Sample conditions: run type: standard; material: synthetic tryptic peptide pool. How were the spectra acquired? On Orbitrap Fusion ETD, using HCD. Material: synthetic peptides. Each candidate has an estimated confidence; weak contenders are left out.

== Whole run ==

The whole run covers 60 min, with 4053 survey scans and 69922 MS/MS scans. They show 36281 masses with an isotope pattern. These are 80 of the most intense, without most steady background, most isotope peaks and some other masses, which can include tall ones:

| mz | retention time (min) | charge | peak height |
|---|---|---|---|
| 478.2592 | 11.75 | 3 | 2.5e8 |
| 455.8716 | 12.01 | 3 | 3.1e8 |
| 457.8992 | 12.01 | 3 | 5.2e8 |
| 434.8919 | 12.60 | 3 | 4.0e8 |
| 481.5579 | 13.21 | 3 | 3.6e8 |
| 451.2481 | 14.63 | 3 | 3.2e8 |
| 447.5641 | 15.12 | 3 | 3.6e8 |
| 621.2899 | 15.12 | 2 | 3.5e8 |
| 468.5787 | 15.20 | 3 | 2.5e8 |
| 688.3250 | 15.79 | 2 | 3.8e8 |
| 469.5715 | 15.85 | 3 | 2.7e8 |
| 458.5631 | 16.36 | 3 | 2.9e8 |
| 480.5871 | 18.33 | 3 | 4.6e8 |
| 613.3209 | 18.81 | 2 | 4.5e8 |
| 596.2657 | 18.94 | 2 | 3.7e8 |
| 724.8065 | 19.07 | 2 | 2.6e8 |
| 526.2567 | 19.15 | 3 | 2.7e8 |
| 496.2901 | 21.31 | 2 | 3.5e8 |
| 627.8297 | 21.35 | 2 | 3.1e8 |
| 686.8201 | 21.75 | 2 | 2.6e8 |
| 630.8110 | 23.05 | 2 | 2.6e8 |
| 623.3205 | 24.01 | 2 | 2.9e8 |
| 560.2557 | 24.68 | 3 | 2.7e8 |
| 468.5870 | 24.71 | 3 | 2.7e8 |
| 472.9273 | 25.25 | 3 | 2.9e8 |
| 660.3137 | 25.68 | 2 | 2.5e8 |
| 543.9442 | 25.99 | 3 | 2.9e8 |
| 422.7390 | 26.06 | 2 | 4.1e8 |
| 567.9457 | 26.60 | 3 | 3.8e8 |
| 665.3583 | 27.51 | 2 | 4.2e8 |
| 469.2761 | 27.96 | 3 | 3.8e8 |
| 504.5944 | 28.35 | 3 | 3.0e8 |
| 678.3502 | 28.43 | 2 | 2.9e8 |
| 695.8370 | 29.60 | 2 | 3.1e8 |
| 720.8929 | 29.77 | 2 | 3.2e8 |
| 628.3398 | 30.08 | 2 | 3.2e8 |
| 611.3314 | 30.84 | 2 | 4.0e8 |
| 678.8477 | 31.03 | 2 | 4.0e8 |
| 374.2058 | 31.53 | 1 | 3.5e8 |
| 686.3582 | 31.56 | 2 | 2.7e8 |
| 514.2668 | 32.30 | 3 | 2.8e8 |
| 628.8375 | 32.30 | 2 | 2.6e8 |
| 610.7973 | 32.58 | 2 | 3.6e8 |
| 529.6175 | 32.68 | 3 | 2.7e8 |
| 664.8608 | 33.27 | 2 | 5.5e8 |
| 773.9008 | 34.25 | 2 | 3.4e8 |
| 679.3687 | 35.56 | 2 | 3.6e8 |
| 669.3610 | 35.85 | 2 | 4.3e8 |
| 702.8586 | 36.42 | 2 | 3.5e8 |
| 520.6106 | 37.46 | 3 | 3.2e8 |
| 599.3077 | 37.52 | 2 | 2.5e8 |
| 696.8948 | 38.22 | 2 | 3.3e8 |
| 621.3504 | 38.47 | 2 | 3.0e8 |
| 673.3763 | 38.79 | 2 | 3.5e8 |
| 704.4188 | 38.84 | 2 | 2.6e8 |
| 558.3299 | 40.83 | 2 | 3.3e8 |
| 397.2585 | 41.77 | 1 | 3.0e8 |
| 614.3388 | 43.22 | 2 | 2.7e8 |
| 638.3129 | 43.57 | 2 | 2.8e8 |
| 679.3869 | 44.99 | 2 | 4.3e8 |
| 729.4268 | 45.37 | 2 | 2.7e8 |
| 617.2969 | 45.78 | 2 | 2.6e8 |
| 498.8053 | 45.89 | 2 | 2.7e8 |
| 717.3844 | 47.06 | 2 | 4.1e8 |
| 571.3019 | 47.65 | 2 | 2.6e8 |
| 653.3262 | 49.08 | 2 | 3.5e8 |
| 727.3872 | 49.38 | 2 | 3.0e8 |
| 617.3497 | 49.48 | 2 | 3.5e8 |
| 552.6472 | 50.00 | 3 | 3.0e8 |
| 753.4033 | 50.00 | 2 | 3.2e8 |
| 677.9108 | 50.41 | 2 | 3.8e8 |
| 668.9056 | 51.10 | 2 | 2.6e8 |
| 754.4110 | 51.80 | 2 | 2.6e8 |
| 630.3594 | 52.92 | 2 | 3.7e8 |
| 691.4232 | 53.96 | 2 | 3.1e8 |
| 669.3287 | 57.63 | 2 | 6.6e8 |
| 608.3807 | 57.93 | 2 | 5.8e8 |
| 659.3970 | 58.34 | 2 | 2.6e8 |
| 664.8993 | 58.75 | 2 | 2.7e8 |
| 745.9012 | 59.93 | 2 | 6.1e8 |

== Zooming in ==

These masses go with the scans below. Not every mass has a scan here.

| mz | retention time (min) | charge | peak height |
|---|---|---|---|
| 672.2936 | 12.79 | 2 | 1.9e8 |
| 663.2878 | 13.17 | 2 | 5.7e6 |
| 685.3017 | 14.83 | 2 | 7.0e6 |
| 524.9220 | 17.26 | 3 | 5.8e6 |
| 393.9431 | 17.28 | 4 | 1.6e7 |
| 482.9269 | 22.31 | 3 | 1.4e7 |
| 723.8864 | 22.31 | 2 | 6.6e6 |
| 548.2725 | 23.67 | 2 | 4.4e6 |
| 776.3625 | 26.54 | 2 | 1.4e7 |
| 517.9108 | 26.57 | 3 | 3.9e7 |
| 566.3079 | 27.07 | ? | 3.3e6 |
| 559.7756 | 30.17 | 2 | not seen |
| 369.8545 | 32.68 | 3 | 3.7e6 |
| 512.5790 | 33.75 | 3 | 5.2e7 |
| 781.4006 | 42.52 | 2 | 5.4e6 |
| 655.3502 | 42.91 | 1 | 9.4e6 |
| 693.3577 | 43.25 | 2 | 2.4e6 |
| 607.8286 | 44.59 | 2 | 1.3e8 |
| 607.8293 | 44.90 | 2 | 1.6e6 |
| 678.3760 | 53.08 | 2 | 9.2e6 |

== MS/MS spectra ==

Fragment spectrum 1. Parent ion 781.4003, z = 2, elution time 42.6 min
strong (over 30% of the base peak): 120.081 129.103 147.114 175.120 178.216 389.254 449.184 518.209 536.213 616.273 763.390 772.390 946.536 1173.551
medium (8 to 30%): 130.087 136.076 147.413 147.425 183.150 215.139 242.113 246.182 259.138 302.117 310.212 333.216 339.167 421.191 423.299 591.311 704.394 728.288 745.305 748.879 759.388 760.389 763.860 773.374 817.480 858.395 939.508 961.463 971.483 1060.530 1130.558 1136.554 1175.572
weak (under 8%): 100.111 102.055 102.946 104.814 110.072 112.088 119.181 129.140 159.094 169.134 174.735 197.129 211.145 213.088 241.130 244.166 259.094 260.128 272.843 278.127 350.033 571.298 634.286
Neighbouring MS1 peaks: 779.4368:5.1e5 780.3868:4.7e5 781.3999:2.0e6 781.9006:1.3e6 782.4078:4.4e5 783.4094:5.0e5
What each peak is:
mz,ion
175.120,y1 +R
389.254,y3 +LT
591.311,y5 +SD
704.394,y6 +L
817.480,y7 +L
946.536,y8 +E
1175.572,y10 +ND
616.273,b5
745.305,b6 +E
858.395,b7 +L
971.483,b8 +L
1173.551,b10 +SD
259.138,y2-17
213.088,b2-18
728.288,b6-17
421.191,b7-17^2
102.055,a1
772.390,precursor-18^2
112.088,R-17 immonium
Assignment: [+42.0106]-STRNDELLSDLTR
Assignment confidence: medium, 75%

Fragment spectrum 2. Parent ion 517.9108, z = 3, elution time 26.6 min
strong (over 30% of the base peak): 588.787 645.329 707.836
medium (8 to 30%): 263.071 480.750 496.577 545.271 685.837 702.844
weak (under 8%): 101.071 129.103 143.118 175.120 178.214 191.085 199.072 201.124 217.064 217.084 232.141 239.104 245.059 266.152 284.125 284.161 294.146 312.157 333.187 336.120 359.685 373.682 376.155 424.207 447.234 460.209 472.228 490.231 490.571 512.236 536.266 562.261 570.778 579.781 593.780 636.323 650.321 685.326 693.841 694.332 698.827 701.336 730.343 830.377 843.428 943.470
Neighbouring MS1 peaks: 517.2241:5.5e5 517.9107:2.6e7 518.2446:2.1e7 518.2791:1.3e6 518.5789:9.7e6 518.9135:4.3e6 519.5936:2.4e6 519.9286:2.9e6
What each peak is:
mz,ion
175.120,y1 +R
232.141,y2 +G
333.187,y3 +T
447.234,y4 +N
562.261,y5 +D
359.685,y6^2 +R
424.207,y7^2 +E
480.750,y8^2 +L
545.271,y9^2 +E
588.787,y10^2 +S
645.329,y11^2 +L
702.844,y12^2 +D
263.071,b2 +M[+15.9949]D
376.155,b3 +L
701.336,y6-17
830.377,y7-17
943.470,y8-17
536.266,y9-18^2
579.781,y10-18^2
636.323,y11-18^2
693.841,y12-18^2
694.332,y12-17^2
199.072,b2-64
245.059,b2-18
312.157,b3-64
496.577,precursor-64^3
512.236,precursor-17^3
201.124,int. LS
217.084,int. SE
Assignment: M[+15.9949]DLSELERDNTGR
Assignment confidence: high, 99%

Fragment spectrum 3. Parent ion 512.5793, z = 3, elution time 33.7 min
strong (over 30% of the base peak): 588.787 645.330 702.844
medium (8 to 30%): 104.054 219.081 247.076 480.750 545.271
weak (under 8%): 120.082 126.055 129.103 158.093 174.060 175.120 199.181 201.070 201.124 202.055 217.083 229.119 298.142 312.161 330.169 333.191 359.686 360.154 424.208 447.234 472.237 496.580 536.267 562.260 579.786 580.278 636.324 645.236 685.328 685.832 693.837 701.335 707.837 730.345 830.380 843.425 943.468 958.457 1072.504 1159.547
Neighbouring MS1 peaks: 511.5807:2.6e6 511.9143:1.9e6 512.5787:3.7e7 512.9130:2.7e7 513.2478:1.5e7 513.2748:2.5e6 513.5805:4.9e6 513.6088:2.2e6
Against scan 2, the neutral mass is about 15.99 Da lighter. Recurring here: that scan's y5, y6^2, y7^2, y8^2, y9^2, y10^2, y11^2 and y12^2. Shifted by that mass: scan 2's b2 to 247.076.
What each peak is:
mz,ion
175.120,y1 +R
333.191,y3 +TG
447.234,y4 +N
562.260,y5 +D
359.686,y6^2 +R
424.208,y7^2 +E
480.750,y8^2 +L
545.271,y9^2 +E
588.787,y10^2 +S
645.330,y11^2 +L
702.844,y12^2 +D
247.076,b2 +MD
158.093,y1-17
701.335,y6-17
830.380,y7-17
943.468,y8-17
472.237,y8-17^2
536.267,y9-18^2
1159.547,y10-17
579.786,y10-18^2
580.278,y10-17^2
636.324,y11-18^2
693.837,y12-18^2
219.081,a2
201.124,int. LS
217.083,int. SE
229.119,int. DL
312.161,int. LSE-18
330.169,int. LSE
104.054,M immonium
Assignment: MDLSELERDNTGR
Assignment confidence: high, 99%

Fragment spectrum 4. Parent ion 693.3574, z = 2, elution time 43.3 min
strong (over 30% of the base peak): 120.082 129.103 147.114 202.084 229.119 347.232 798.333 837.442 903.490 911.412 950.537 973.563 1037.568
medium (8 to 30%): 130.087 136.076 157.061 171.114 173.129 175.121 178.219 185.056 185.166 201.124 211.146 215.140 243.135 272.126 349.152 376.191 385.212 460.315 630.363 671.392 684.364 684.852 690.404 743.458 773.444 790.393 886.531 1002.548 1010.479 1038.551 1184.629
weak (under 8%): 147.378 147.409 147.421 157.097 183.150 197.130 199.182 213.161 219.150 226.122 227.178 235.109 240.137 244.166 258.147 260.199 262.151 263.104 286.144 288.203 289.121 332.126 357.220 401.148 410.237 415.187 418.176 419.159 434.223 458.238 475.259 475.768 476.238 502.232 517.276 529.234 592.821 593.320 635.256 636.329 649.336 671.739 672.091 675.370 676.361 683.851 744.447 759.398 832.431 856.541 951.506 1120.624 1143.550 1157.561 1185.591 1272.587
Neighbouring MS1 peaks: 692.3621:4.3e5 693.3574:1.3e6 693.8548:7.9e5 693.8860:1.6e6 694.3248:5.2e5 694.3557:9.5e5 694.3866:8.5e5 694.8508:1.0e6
What each peak is:
mz,ion
147.114,y1 +K
260.199,y2 +I
347.232,y3 +S
460.315,y4 +L
690.404,y6 +TE
837.442,y7 +M[+15.9949]
950.537,y8 +L
475.768,y8^2
1037.568,y9 +S
1184.629,y10 +F
592.821,y10^2
202.084,b2 +SN
349.152,b3 +F
129.103,y1-18
130.087,y1-17
773.444,y7-64
886.531,y8-64
973.563,y9-64
1120.624,y10-64
185.056,b2-17
332.126,b3-17
418.176,b4-18
419.159,b4-17
684.852,precursor-17^2
120.082,F immonium
593.320,y10^2 13C
Assignment: SNFSLM[+15.9949]TELSIK
Assignment confidence: high, 99%

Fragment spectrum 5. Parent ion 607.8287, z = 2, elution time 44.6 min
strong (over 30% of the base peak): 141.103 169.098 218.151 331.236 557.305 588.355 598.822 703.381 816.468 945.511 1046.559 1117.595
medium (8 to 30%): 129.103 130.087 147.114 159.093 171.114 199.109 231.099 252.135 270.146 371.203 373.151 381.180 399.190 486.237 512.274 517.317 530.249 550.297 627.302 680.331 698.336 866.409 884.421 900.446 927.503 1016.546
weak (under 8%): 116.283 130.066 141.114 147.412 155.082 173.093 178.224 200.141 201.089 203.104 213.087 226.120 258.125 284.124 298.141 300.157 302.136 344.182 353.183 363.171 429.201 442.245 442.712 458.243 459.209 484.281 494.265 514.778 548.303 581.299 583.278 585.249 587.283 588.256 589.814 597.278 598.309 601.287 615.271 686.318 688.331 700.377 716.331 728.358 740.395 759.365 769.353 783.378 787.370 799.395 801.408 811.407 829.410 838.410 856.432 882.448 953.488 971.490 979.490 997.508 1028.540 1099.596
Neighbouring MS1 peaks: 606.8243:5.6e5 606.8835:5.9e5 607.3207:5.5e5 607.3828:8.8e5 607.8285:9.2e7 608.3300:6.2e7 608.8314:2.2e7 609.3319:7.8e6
What each peak is:
mz,ion
147.114,y1 +K
218.151,y2 +A
331.236,y3 +L
517.317,y4 +W
588.355,y5 +A
703.381,y6 +D
816.468,y7 +L
945.511,y8 +E
1046.559,y9 +T
1117.595,y10 +A
169.098,b2 +PA
270.146,b3 +T
399.190,b4 +E
512.274,b5 +L
627.302,b6 +D
698.336,b7 +A
884.421,b8 +W
997.508,b9 +L
129.103,y1-18
130.087,y1-17
200.141,y2-18
927.503,y8-18
1028.540,y9-18
514.778,y9-18^2
550.297,y10-18^2
252.135,b3-18
381.180,b4-18
494.265,b5-18
680.331,b7-18
866.409,b8-18
979.490,b9-18
141.103,a2
484.281,a5
856.432,a8
598.822,precursor-18^2
155.082,int. AT-18
173.093,int. AT
203.104,int. TE-28
213.087,int. TE-18
231.099,int. TE
258.125,int. AW
284.124,int. ATE-18
300.157,int. LDA
302.136,int. ATE
344.182,int. TEL
373.151,int. DAW
429.201,int. ELDA
442.245,int. AWLA
459.209,int. TELD
486.237,int. LDAW
159.093,W immonium
Assignment: PATELDAWLAK
Assignment confidence: high, 99%

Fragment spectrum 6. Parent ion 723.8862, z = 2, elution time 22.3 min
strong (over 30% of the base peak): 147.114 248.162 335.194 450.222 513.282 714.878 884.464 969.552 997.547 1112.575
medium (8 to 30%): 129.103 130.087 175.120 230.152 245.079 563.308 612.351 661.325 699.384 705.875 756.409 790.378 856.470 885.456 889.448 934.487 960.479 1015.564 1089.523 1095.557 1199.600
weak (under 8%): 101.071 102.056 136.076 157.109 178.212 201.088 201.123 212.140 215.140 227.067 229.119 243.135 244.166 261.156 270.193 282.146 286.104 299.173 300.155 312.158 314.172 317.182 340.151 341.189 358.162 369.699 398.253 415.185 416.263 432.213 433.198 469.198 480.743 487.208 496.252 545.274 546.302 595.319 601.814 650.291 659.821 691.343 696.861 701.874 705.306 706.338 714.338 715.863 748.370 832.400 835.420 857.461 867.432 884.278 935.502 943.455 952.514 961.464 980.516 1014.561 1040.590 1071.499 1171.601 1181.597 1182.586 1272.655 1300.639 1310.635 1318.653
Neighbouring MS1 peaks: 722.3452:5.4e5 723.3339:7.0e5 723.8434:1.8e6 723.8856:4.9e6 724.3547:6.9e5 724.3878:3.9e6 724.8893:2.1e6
What each peak is:
mz,ion
147.114,y1 +K
248.162,y2 +T
335.194,y3 +S
450.222,y4 +N[+0.9840]
563.308,y5 +L
835.420,y8 +SGQ
934.487,y9 +V
270.193,b2 +RL
398.253,b3 +Q
513.282,b4 +D
612.351,b5 +V
699.384,b6 +S
756.409,b7 +G
884.464,b8 +Q
997.547,b9 +L
1112.575,b10 +N[+0.9840]
1199.600,b11 +S
129.103,y1-18
130.087,y1-17
230.152,y2-18
317.182,y3-18
432.213,y4-18
433.198,y4-17
1272.655,y12-18
496.252,b4-17
595.319,b5-17
341.189,b6-18^2
369.699,b7-18^2
867.432,b8-17
980.516,b9-17
1095.557,b10-17
1181.597,b11-18
1182.586,b11-17
856.470,a8
969.552,a9
1171.601,a11
714.878,precursor-18^2
201.123,int. LN[+0.9840]-28
229.119,int. LN[+0.9840]
299.173,int. GQL
101.071,Q immonium
857.461,a8 13C
885.456,b8 13C
935.502,y9 13C
Assignment: RLQDVSGQLN[+0.9840]STK
Assignment confidence: high, 99%

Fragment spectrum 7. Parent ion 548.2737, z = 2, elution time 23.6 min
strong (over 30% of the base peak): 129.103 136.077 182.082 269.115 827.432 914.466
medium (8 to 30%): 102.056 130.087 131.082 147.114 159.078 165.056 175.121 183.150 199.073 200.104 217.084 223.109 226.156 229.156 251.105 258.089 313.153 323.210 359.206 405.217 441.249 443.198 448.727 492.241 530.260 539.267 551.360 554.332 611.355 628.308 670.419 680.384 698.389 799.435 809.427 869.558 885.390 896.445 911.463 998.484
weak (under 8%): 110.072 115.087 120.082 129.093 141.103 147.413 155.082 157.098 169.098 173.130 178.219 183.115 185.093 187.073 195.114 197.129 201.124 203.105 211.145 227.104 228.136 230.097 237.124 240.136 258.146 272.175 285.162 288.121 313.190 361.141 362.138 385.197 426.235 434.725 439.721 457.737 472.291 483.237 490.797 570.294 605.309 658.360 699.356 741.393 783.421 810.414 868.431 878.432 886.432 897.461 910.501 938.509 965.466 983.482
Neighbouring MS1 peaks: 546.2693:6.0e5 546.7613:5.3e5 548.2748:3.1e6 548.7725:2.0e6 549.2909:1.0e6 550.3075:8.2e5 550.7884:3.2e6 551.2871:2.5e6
What each peak is:
mz,ion
182.082,y1 +Y
269.115,y2 +S
226.156,b2 +KP
313.190,b3 +S
441.249,b5 +GA
554.332,b6 +L
611.355,b7 +G
698.389,b8 +S
827.432,b9 +E
914.466,b10 +S
457.737,b10^2
251.105,y2-18
680.384,b8-18
809.427,b9-18
405.217,b9-18^2
896.445,b10-18
448.727,b10-18^2
799.435,a9
539.267,precursor-18^2
157.098,int. PS-28
185.093,int. PS
199.073,int. SE-18
217.084,int. SE
240.136,int. LGS-18
258.146,int. LGS
313.153,int. PSGA
361.141,int. GSES
426.235,int. PSGAL
102.056,E immonium
136.077,Y immonium
897.461,b10-18 13C
Assignment: KPSGALGSESY
Assignment confidence: high, 99%

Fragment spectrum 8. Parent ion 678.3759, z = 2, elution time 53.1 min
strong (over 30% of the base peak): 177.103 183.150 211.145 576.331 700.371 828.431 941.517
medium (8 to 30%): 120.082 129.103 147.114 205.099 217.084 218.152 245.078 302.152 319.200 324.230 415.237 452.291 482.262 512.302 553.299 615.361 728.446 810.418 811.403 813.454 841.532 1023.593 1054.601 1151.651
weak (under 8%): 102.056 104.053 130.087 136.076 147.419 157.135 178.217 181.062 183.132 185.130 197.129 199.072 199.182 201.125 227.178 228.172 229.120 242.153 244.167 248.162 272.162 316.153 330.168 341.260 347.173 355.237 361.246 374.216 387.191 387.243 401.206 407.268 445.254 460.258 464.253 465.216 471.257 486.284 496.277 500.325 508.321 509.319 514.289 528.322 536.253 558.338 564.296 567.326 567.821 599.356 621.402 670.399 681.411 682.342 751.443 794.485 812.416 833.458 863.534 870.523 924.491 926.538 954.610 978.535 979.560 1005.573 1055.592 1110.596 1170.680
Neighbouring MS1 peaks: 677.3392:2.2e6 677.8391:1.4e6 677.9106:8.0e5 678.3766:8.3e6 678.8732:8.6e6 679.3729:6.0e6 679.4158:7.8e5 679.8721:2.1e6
What each peak is:
mz,ion
147.114,y1 +K
218.152,y2 +A
319.200,y3 +T
482.262,y4 +Y
553.299,y5 +A
700.371,y6 +F
828.431,y7 +Q
941.517,y8 +L
471.257,y8^2
1054.601,y9 +L
1151.651,y10 +P
576.331,y10^2
205.099,b2 +FG
302.152,b3 +P
415.237,b4 +L
528.322,b5 +L
129.103,y1-18
130.087,y1-17
201.125,y2-17
464.253,y4-18
810.418,y7-18
811.403,y7-17
924.491,y8-17
567.326,y10-18^2
567.821,y10-17^2
177.103,a2
387.243,a4
500.325,a5
183.150,int. PL-28
199.182,int. LL-28
211.145,int. PL
227.178,int. LL
242.153,int. LQ
324.230,int. PLL
347.173,int. QFA
355.237,int. LLQ
452.291,int. PLLQ
460.258,int. LQFA
599.356,int. PLLQF
670.399,int. PLLQFA
120.082,F immonium
136.076,Y immonium
812.416,y7-17 13C
1055.592,y9 13C
Assignment: FGPLLQFAYTAK
Assignment confidence: high, 99%

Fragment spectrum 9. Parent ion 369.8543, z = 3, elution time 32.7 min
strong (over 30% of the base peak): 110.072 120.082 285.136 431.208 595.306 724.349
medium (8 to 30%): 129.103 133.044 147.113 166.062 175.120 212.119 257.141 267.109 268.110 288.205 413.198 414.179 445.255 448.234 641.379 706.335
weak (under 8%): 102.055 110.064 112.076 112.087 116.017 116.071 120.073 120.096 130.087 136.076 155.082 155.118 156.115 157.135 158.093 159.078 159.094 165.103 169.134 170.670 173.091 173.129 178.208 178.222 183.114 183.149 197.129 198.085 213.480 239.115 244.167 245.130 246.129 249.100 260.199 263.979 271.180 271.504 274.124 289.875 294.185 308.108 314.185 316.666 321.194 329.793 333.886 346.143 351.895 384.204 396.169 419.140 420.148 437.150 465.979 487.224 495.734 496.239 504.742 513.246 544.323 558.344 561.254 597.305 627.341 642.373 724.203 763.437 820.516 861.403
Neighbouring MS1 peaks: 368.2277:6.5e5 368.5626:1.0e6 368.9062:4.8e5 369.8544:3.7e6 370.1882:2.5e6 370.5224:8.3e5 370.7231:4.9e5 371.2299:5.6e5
What each peak is:
mz,ion
175.120,y1 +R
288.205,y2 +I
448.234,y3 +C[+57.0215]
595.306,y4 +F
724.349,y5 +E
861.403,y6 +H
431.208,y6^2
504.742,y7^2 +F
384.204,b3 +VFH
513.246,b4 +E
158.093,y1-17
271.180,y2-17
706.335,y5-18
495.734,y7-18^2
239.115,int. HE-28
246.129,int. C[+57.0215]I-28
249.100,int. HE-18
257.141,int. FH-28
267.109,int. HE
274.124,int. C[+57.0215]I
285.136,int. FH
308.108,int. FC[+57.0215]
396.169,int. FHE-18
414.179,int. FHE
419.140,int. EFC[+57.0215]-18
437.150,int. EFC[+57.0215]
561.254,int. FHEF
102.055,E immonium
110.072,H immonium
112.087,R-17 immonium
120.082,F immonium
133.044,C(cam) immonium
159.094,y1-17 13C
496.239,y7-18^2 13C
Assignment: VFHEFC[+57.0215]IR
Assignment confidence: high, 99%

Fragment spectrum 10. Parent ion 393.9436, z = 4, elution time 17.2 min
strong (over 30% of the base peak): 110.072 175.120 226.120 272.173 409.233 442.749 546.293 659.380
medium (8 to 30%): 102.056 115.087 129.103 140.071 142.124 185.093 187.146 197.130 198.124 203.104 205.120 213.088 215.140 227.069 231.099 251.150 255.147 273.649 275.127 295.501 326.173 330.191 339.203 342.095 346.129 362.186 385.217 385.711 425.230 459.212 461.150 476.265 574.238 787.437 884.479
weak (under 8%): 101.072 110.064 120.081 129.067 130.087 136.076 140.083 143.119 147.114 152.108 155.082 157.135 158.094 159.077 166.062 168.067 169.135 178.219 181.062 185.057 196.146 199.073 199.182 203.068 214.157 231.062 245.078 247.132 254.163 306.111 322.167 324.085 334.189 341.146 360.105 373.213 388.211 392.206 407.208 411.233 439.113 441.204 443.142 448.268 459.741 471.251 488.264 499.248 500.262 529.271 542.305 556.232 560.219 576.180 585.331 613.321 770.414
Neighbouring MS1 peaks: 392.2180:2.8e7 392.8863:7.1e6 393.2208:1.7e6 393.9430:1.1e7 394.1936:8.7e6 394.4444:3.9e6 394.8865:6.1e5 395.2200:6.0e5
What each peak is:
mz,ion
175.120,y1 +R
272.173,y2 +P
409.233,y3 +H
205.120,y3^2
546.293,y4 +H
273.649,y4^2
659.380,y5 +I
330.191,y5^2
787.437,y6 +Q
442.749,y7^2 +P
295.501,y7^3
500.262,y8^2 +D
215.140,b2 +LT
459.212,b4 +ED
574.238,b5 +D
158.094,y1-17
254.163,y2-18
255.147,y2-17
392.206,y3-17
529.271,y4-17
770.414,y6-17
385.711,y6-17^2
197.130,b2-18
326.173,b3-18
441.204,b4-18
556.232,b5-18
187.146,a2
185.093,int. DP-28
198.124,int. PQ-28
203.068,int. DD-28
203.104,int. TE-28
213.088,int. DP
226.120,int. PQ
227.069,int. ED-18
231.062,int. DD
231.099,int. TE
245.078,int. ED
247.132,int. HH-28
251.150,int. IH
275.127,int. HH
339.203,int. PQI
341.146,int. DPQ
342.095,int. EDD-18
346.129,int. TED
360.105,int. EDD
388.211,int. IHH
443.142,int. DDDP
461.150,int. TEDD
476.265,int. PQIH
613.321,int. PQIHH
101.072,Q immonium
102.056,E immonium
110.072,H immonium
Assignment: LTEDDDPQIHHPR
Assignment confidence: high, 99%

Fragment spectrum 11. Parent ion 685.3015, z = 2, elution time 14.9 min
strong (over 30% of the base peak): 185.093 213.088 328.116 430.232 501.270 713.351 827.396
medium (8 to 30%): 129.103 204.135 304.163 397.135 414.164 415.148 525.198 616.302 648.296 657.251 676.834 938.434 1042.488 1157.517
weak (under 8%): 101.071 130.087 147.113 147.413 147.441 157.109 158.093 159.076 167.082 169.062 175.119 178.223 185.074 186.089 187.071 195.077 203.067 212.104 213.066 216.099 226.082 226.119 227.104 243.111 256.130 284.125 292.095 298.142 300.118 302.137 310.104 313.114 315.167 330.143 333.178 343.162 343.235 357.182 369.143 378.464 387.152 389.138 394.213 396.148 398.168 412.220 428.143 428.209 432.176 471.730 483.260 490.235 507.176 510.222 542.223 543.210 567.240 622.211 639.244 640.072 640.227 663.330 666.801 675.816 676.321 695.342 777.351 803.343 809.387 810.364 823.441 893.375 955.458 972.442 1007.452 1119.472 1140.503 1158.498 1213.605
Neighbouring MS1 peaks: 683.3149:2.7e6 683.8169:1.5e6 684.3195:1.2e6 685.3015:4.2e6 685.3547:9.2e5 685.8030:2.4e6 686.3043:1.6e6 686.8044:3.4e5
What each peak is:
mz,ion
147.113,y1 +K
204.135,y2 +G
333.178,y3 +E
430.232,y4 +P
501.270,y5 +A
616.302,y6 +D
713.351,y7 +P
357.182,y7^2
827.396,y8 +N
955.458,y9 +Q
1042.488,y10 +S
1157.517,y11 +D
213.088,b2 +[+26.0157]-DA
328.116,b3 +D
415.148,b4 +S
543.210,b5 +Q
657.251,b6 +N
129.103,y1-18
130.087,y1-17
315.167,y3-18
412.220,y4-18
483.260,y5-18
695.342,y7-18
809.387,y8-18
810.364,y8-17
938.434,y9-17
195.077,b2-18
310.104,b3-18
397.135,b4-18
525.198,b5-18
639.244,b6-18
640.227,b6-17
185.093,a2
300.118,a3
387.152,a4
159.076,int. AD-28
187.071,int. AD
203.067,int. DS
212.104,int. NP
216.099,int. SQ
227.104,int. PE
243.111,int. QN
284.125,int. PDA
298.142,int. APE
330.143,int. SQN
398.168,int. NPDA
510.222,int. PDAPE
567.240,int. PDAPEG
101.071,Q immonium
Assignment: [+26.0157]-DADSQNPDAPEGK
Assignment confidence: fairly high, 85%

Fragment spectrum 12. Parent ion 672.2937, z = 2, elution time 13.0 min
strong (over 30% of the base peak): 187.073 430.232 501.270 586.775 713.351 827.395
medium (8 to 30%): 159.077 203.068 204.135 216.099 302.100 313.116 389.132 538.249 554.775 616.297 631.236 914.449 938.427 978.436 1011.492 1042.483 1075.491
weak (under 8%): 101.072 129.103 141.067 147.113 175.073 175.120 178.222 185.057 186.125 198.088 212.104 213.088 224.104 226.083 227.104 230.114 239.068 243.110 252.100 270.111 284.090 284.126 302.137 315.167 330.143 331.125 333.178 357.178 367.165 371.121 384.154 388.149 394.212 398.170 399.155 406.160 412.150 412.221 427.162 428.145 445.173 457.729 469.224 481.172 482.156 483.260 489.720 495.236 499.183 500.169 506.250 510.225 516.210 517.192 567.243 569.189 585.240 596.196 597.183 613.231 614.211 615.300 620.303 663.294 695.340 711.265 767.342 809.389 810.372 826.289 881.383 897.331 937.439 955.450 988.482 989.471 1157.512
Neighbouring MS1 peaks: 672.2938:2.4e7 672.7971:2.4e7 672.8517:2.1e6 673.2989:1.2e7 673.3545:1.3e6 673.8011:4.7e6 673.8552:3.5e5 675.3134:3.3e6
Compared with scan 11, the neutral mass is about 26.02 Da lighter. Shared peaks include scan 11's y5, y6, y7, y7^2, y8, y9, y10 and y11. Moved by the same mass: scan 11's b2 to 187.073, b3 to 302.100, b4 to 389.132, b5 to 517.192, b6 to 631.236.
What each peak is:
mz,ion
147.113,y1 +K
204.135,y2 +G
333.178,y3 +E
430.232,y4 +P
501.270,y5 +A
616.297,y6 +D
713.351,y7 +P
357.178,y7^2
827.395,y8 +N
955.450,y9 +Q
1042.483,y10 +S
1157.512,y11 +D
187.073,b2 +DA
302.100,b3 +D
389.132,b4 +S
517.192,b5 +Q
631.236,b6 +N
129.103,y1-18
186.125,y2-18
315.167,y3-18
412.221,y4-18
483.260,y5-18
695.340,y7-18
809.389,y8-18
810.372,y8-17
937.439,y9-18
938.427,y9-17
469.224,y9-18^2
284.090,b3-18
371.121,b4-18
499.183,b5-18
500.169,b5-17
613.231,b6-18
614.211,b6-17
711.265,b7-17
826.289,b8-17
897.331,b9-17
159.077,a2
663.294,precursor-18^2
175.073,int. DS-28
185.057,int. DS-18
198.088,int. SQ-18
203.068,int. DS
212.104,int. NP
213.088,int. PD
216.099,int. SQ
227.104,int. PE
243.110,int. QN
284.126,int. PDA
313.116,int. DSQ-18
330.143,int. SQN
331.125,int. DSQ
398.170,int. NPDA
445.173,int. DSQN
510.225,int. PDAPE
567.243,int. PDAPEG
101.072,Q immonium
Assignment: DADSQNPDAPEGK
Assignment confidence: high, 99%

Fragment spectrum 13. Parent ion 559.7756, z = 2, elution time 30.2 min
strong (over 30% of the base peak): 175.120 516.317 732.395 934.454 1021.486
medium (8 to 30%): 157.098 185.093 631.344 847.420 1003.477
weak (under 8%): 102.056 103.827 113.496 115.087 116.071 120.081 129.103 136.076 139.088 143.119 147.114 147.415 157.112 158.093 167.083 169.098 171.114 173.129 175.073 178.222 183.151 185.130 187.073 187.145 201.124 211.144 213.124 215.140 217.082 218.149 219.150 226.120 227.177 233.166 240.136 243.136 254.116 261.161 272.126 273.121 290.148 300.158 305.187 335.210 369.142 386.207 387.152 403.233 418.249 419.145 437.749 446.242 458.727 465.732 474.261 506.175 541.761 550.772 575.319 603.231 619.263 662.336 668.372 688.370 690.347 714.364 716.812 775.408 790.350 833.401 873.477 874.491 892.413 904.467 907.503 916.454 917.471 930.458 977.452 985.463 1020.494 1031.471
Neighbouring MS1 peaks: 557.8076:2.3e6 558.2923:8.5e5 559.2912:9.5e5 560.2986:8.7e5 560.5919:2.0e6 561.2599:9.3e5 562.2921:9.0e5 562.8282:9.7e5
What each peak is:
mz,ion
175.120,y1 +R
290.148,y2 +D
403.233,y3 +L
516.317,y4 +L
631.344,y5 +D
732.395,y6 +T
847.420,y7 +D
934.454,y8 +S
1021.486,y9 +S
185.093,b2 +PS
272.126,b3 +S
387.152,b4 +D
603.231,b6 +TD
157.112,y1-18
158.093,y1-17
273.121,y2-17
386.207,y3-17
458.727,y8-18^2
1003.477,y9-18
167.083,b2-18
254.116,b3-18
369.142,b4-18
157.098,a2
550.772,precursor-18^2
175.073,int. SS
217.082,int. DT
227.177,int. LL
419.145,int. SDTD
Assignment: PSSDTDLLDR
Assignment confidence: high, 99%

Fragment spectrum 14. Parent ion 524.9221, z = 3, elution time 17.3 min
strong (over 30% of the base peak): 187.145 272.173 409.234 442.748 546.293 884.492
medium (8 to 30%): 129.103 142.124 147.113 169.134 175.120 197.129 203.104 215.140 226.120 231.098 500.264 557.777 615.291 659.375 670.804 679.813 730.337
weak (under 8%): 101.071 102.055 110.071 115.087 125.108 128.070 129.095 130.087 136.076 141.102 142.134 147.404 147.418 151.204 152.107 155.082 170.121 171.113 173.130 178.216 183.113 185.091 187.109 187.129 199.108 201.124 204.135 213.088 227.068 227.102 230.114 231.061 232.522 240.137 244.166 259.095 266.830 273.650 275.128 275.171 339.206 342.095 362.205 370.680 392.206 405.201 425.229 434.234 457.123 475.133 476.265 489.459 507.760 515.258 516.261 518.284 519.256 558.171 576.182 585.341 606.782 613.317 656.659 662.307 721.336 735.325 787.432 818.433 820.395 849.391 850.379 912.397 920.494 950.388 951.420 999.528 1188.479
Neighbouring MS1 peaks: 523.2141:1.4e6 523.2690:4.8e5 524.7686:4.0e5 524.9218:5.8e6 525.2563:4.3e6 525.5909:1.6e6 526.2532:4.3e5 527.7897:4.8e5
Same neutral mass as scan 10, in a different charge state and at about the same time. Recurring here: that scan's y2, y3, y4, y4^2, y5, y6, y7^2 and y8^2.
What each peak is:
mz,ion
175.120,y1 +R
272.173,y2 +P
409.234,y3 +H
546.293,y4 +H
273.650,y4^2
659.375,y5 +I
787.432,y6 +Q
884.492,y7 +P
442.748,y7^2
999.528,y8 +D
500.264,y8^2
557.777,y9^2 +D
615.291,y10^2 +D
679.813,y11^2 +E
730.337,y12^2 +T
215.140,b2 +LT
392.206,y3-17
434.234,y7-17^2
606.782,y10-17^2
670.804,y11-18^2
721.336,y12-18^2
197.129,b2-18
187.145,a2
185.091,int. DP-28
203.104,int. TE-28
213.088,int. DP
226.120,int. PQ
231.061,int. DD
231.098,int. TE
275.128,int. HH
339.206,int. PQI
475.133,int. EDDD
476.265,int. PQIH
613.317,int. PQIHH
101.071,Q immonium
102.055,E immonium
110.071,H immonium
Assignment: LTEDDDPQIHHPR
Assignment confidence: high, 99%

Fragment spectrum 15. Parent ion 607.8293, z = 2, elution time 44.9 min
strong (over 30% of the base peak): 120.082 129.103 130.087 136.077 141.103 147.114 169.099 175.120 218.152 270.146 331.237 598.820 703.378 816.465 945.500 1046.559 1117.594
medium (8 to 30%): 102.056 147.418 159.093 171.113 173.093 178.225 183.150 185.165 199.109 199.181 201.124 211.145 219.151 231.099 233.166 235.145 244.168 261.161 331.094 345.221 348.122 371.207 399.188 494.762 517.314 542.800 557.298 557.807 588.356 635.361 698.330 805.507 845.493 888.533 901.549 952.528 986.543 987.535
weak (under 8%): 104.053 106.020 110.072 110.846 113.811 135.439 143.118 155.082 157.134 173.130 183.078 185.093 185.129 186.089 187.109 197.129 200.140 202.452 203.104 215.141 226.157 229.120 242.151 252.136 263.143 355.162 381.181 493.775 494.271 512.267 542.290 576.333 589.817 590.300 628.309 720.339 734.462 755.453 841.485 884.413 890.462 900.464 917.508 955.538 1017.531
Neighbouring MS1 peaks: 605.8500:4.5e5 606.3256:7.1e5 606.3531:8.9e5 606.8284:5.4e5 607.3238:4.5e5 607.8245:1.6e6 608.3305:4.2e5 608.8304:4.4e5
The same precursor as scan 5 and at about the same time. The peaks in common include scan 5's y3, y4, y5, y6, y7, y8, y9 and y10.
What each peak is:
mz,ion
147.114,y1 +K
218.152,y2 +A
331.237,y3 +L
517.314,y4 +W
588.356,y5 +A
703.378,y6 +D
816.465,y7 +L
945.500,y8 +E
1046.559,y9 +T
1117.594,y10 +A
169.099,b2 +PA
270.146,b3 +T
399.188,b4 +E
512.267,b5 +L
698.330,b7 +DA
884.413,b8 +W
129.103,y1-18
130.087,y1-17
200.140,y2-18
201.124,y2-17
252.136,b3-18
381.181,b4-18
494.271,b5-18
141.103,a2
242.151,a3
598.820,precursor-18^2
155.082,int. AT-18
157.134,int. LA-28
173.093,int. AT
185.129,int. LA
203.104,int. TE-28
229.120,int. LD
231.099,int. TE
371.207,int. AWL
102.056,E immonium
159.093,W immonium
219.151,y2 13C
Assignment: PATELDAWLAK
Assignment confidence: high, 99%

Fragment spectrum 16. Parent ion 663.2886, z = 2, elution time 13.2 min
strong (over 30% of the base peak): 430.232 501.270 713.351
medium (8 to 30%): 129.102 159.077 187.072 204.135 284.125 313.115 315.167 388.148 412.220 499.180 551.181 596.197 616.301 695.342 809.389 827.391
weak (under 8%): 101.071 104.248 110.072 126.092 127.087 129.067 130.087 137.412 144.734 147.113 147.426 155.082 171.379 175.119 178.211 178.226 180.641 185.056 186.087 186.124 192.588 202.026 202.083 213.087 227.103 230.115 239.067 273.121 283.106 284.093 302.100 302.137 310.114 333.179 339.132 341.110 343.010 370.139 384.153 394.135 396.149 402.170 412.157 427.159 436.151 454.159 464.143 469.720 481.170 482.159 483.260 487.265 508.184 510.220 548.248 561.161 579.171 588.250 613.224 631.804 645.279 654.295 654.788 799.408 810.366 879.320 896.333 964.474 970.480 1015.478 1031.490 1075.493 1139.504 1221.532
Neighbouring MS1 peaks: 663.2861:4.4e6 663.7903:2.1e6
Against scan 12, this peptide measures about 18.01 Da lighter. The peaks in common include that scan's y1, y2, y3, y4, y5, y6, y7 and y8. Moved by the same mass: scan 12's b5 to 499.180, b6 to 613.224, y11 to 1139.504.
What each peak is:
mz,ion
147.113,y1 +K
204.135,y2 +G
333.179,y3 +E
430.232,y4 +P
501.270,y5 +A
616.301,y6 +D
713.351,y7 +P
827.391,y8 +N
1139.504,y11 +DS[-18.0106]Q
187.072,b2 +DA
302.100,b3 +D
499.180,b5 +S[-18.0106]Q
613.224,b6 +N
129.102,y1-18
130.087,y1-17
186.124,y2-18
315.167,y3-18
412.220,y4-18
483.260,y5-18
695.342,y7-18
809.389,y8-18
810.366,y8-17
469.720,y9-17^2
284.093,b3-18
481.170,b5-18
482.159,b5-17
596.197,b6-17
879.320,b9-17
159.077,a2
185.056,int. DS[-18.0106]
213.087,int. PD
227.103,int. PE
284.125,int. PDA
313.115,int. DS[-18.0106]Q
384.153,int. ADS[-18.0106]Q
427.159,int. DS[-18.0106]QN
510.220,int. PDAPE
101.071,Q immonium
Assignment: DADS[-18.0106]QNPDAPEGK
Assignment confidence: low, 60%
Not ruled out: DAD[-18.0106]SQNPDAPEGK [very low, 25%]
Too few site-determining ions to place the modification firmly.

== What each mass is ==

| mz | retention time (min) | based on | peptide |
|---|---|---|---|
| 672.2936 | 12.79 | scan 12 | DADSQNPDAPEGK |
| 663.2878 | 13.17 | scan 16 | DADS[-18.0106]QNPDAPEGK (site uncertain) |
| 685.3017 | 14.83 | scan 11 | [+26.0157]-DADSQNPDAPEGK |
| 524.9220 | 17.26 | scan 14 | LTEDDDPQIHHPR |
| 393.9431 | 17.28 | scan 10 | LTEDDDPQIHHPR |
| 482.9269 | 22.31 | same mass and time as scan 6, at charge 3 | RLQDVSGQLN[+0.9840]STK |
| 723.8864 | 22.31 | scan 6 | RLQDVSGQLN[+0.9840]STK |
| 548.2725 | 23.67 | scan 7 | KPSGALGSESY |
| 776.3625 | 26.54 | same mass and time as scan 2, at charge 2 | M[+15.9949]DLSELERDNTGR |
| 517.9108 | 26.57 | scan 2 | M[+15.9949]DLSELERDNTGR |
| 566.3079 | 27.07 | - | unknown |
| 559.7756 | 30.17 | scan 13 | PSSDTDLLDR |
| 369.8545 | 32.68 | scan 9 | VFHEFC[+57.0215]IR |
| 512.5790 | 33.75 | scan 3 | MDLSELERDNTGR |
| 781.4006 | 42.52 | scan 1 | [+42.0106]-STRNDELLSDLTR (uncertain) |
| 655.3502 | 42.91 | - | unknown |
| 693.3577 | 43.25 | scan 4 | SNFSLM[+15.9949]TELSIK |
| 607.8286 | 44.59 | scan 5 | PATELDAWLAK |
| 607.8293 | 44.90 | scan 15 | PATELDAWLAK |
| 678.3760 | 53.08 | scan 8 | FGPLLQFAYTAK |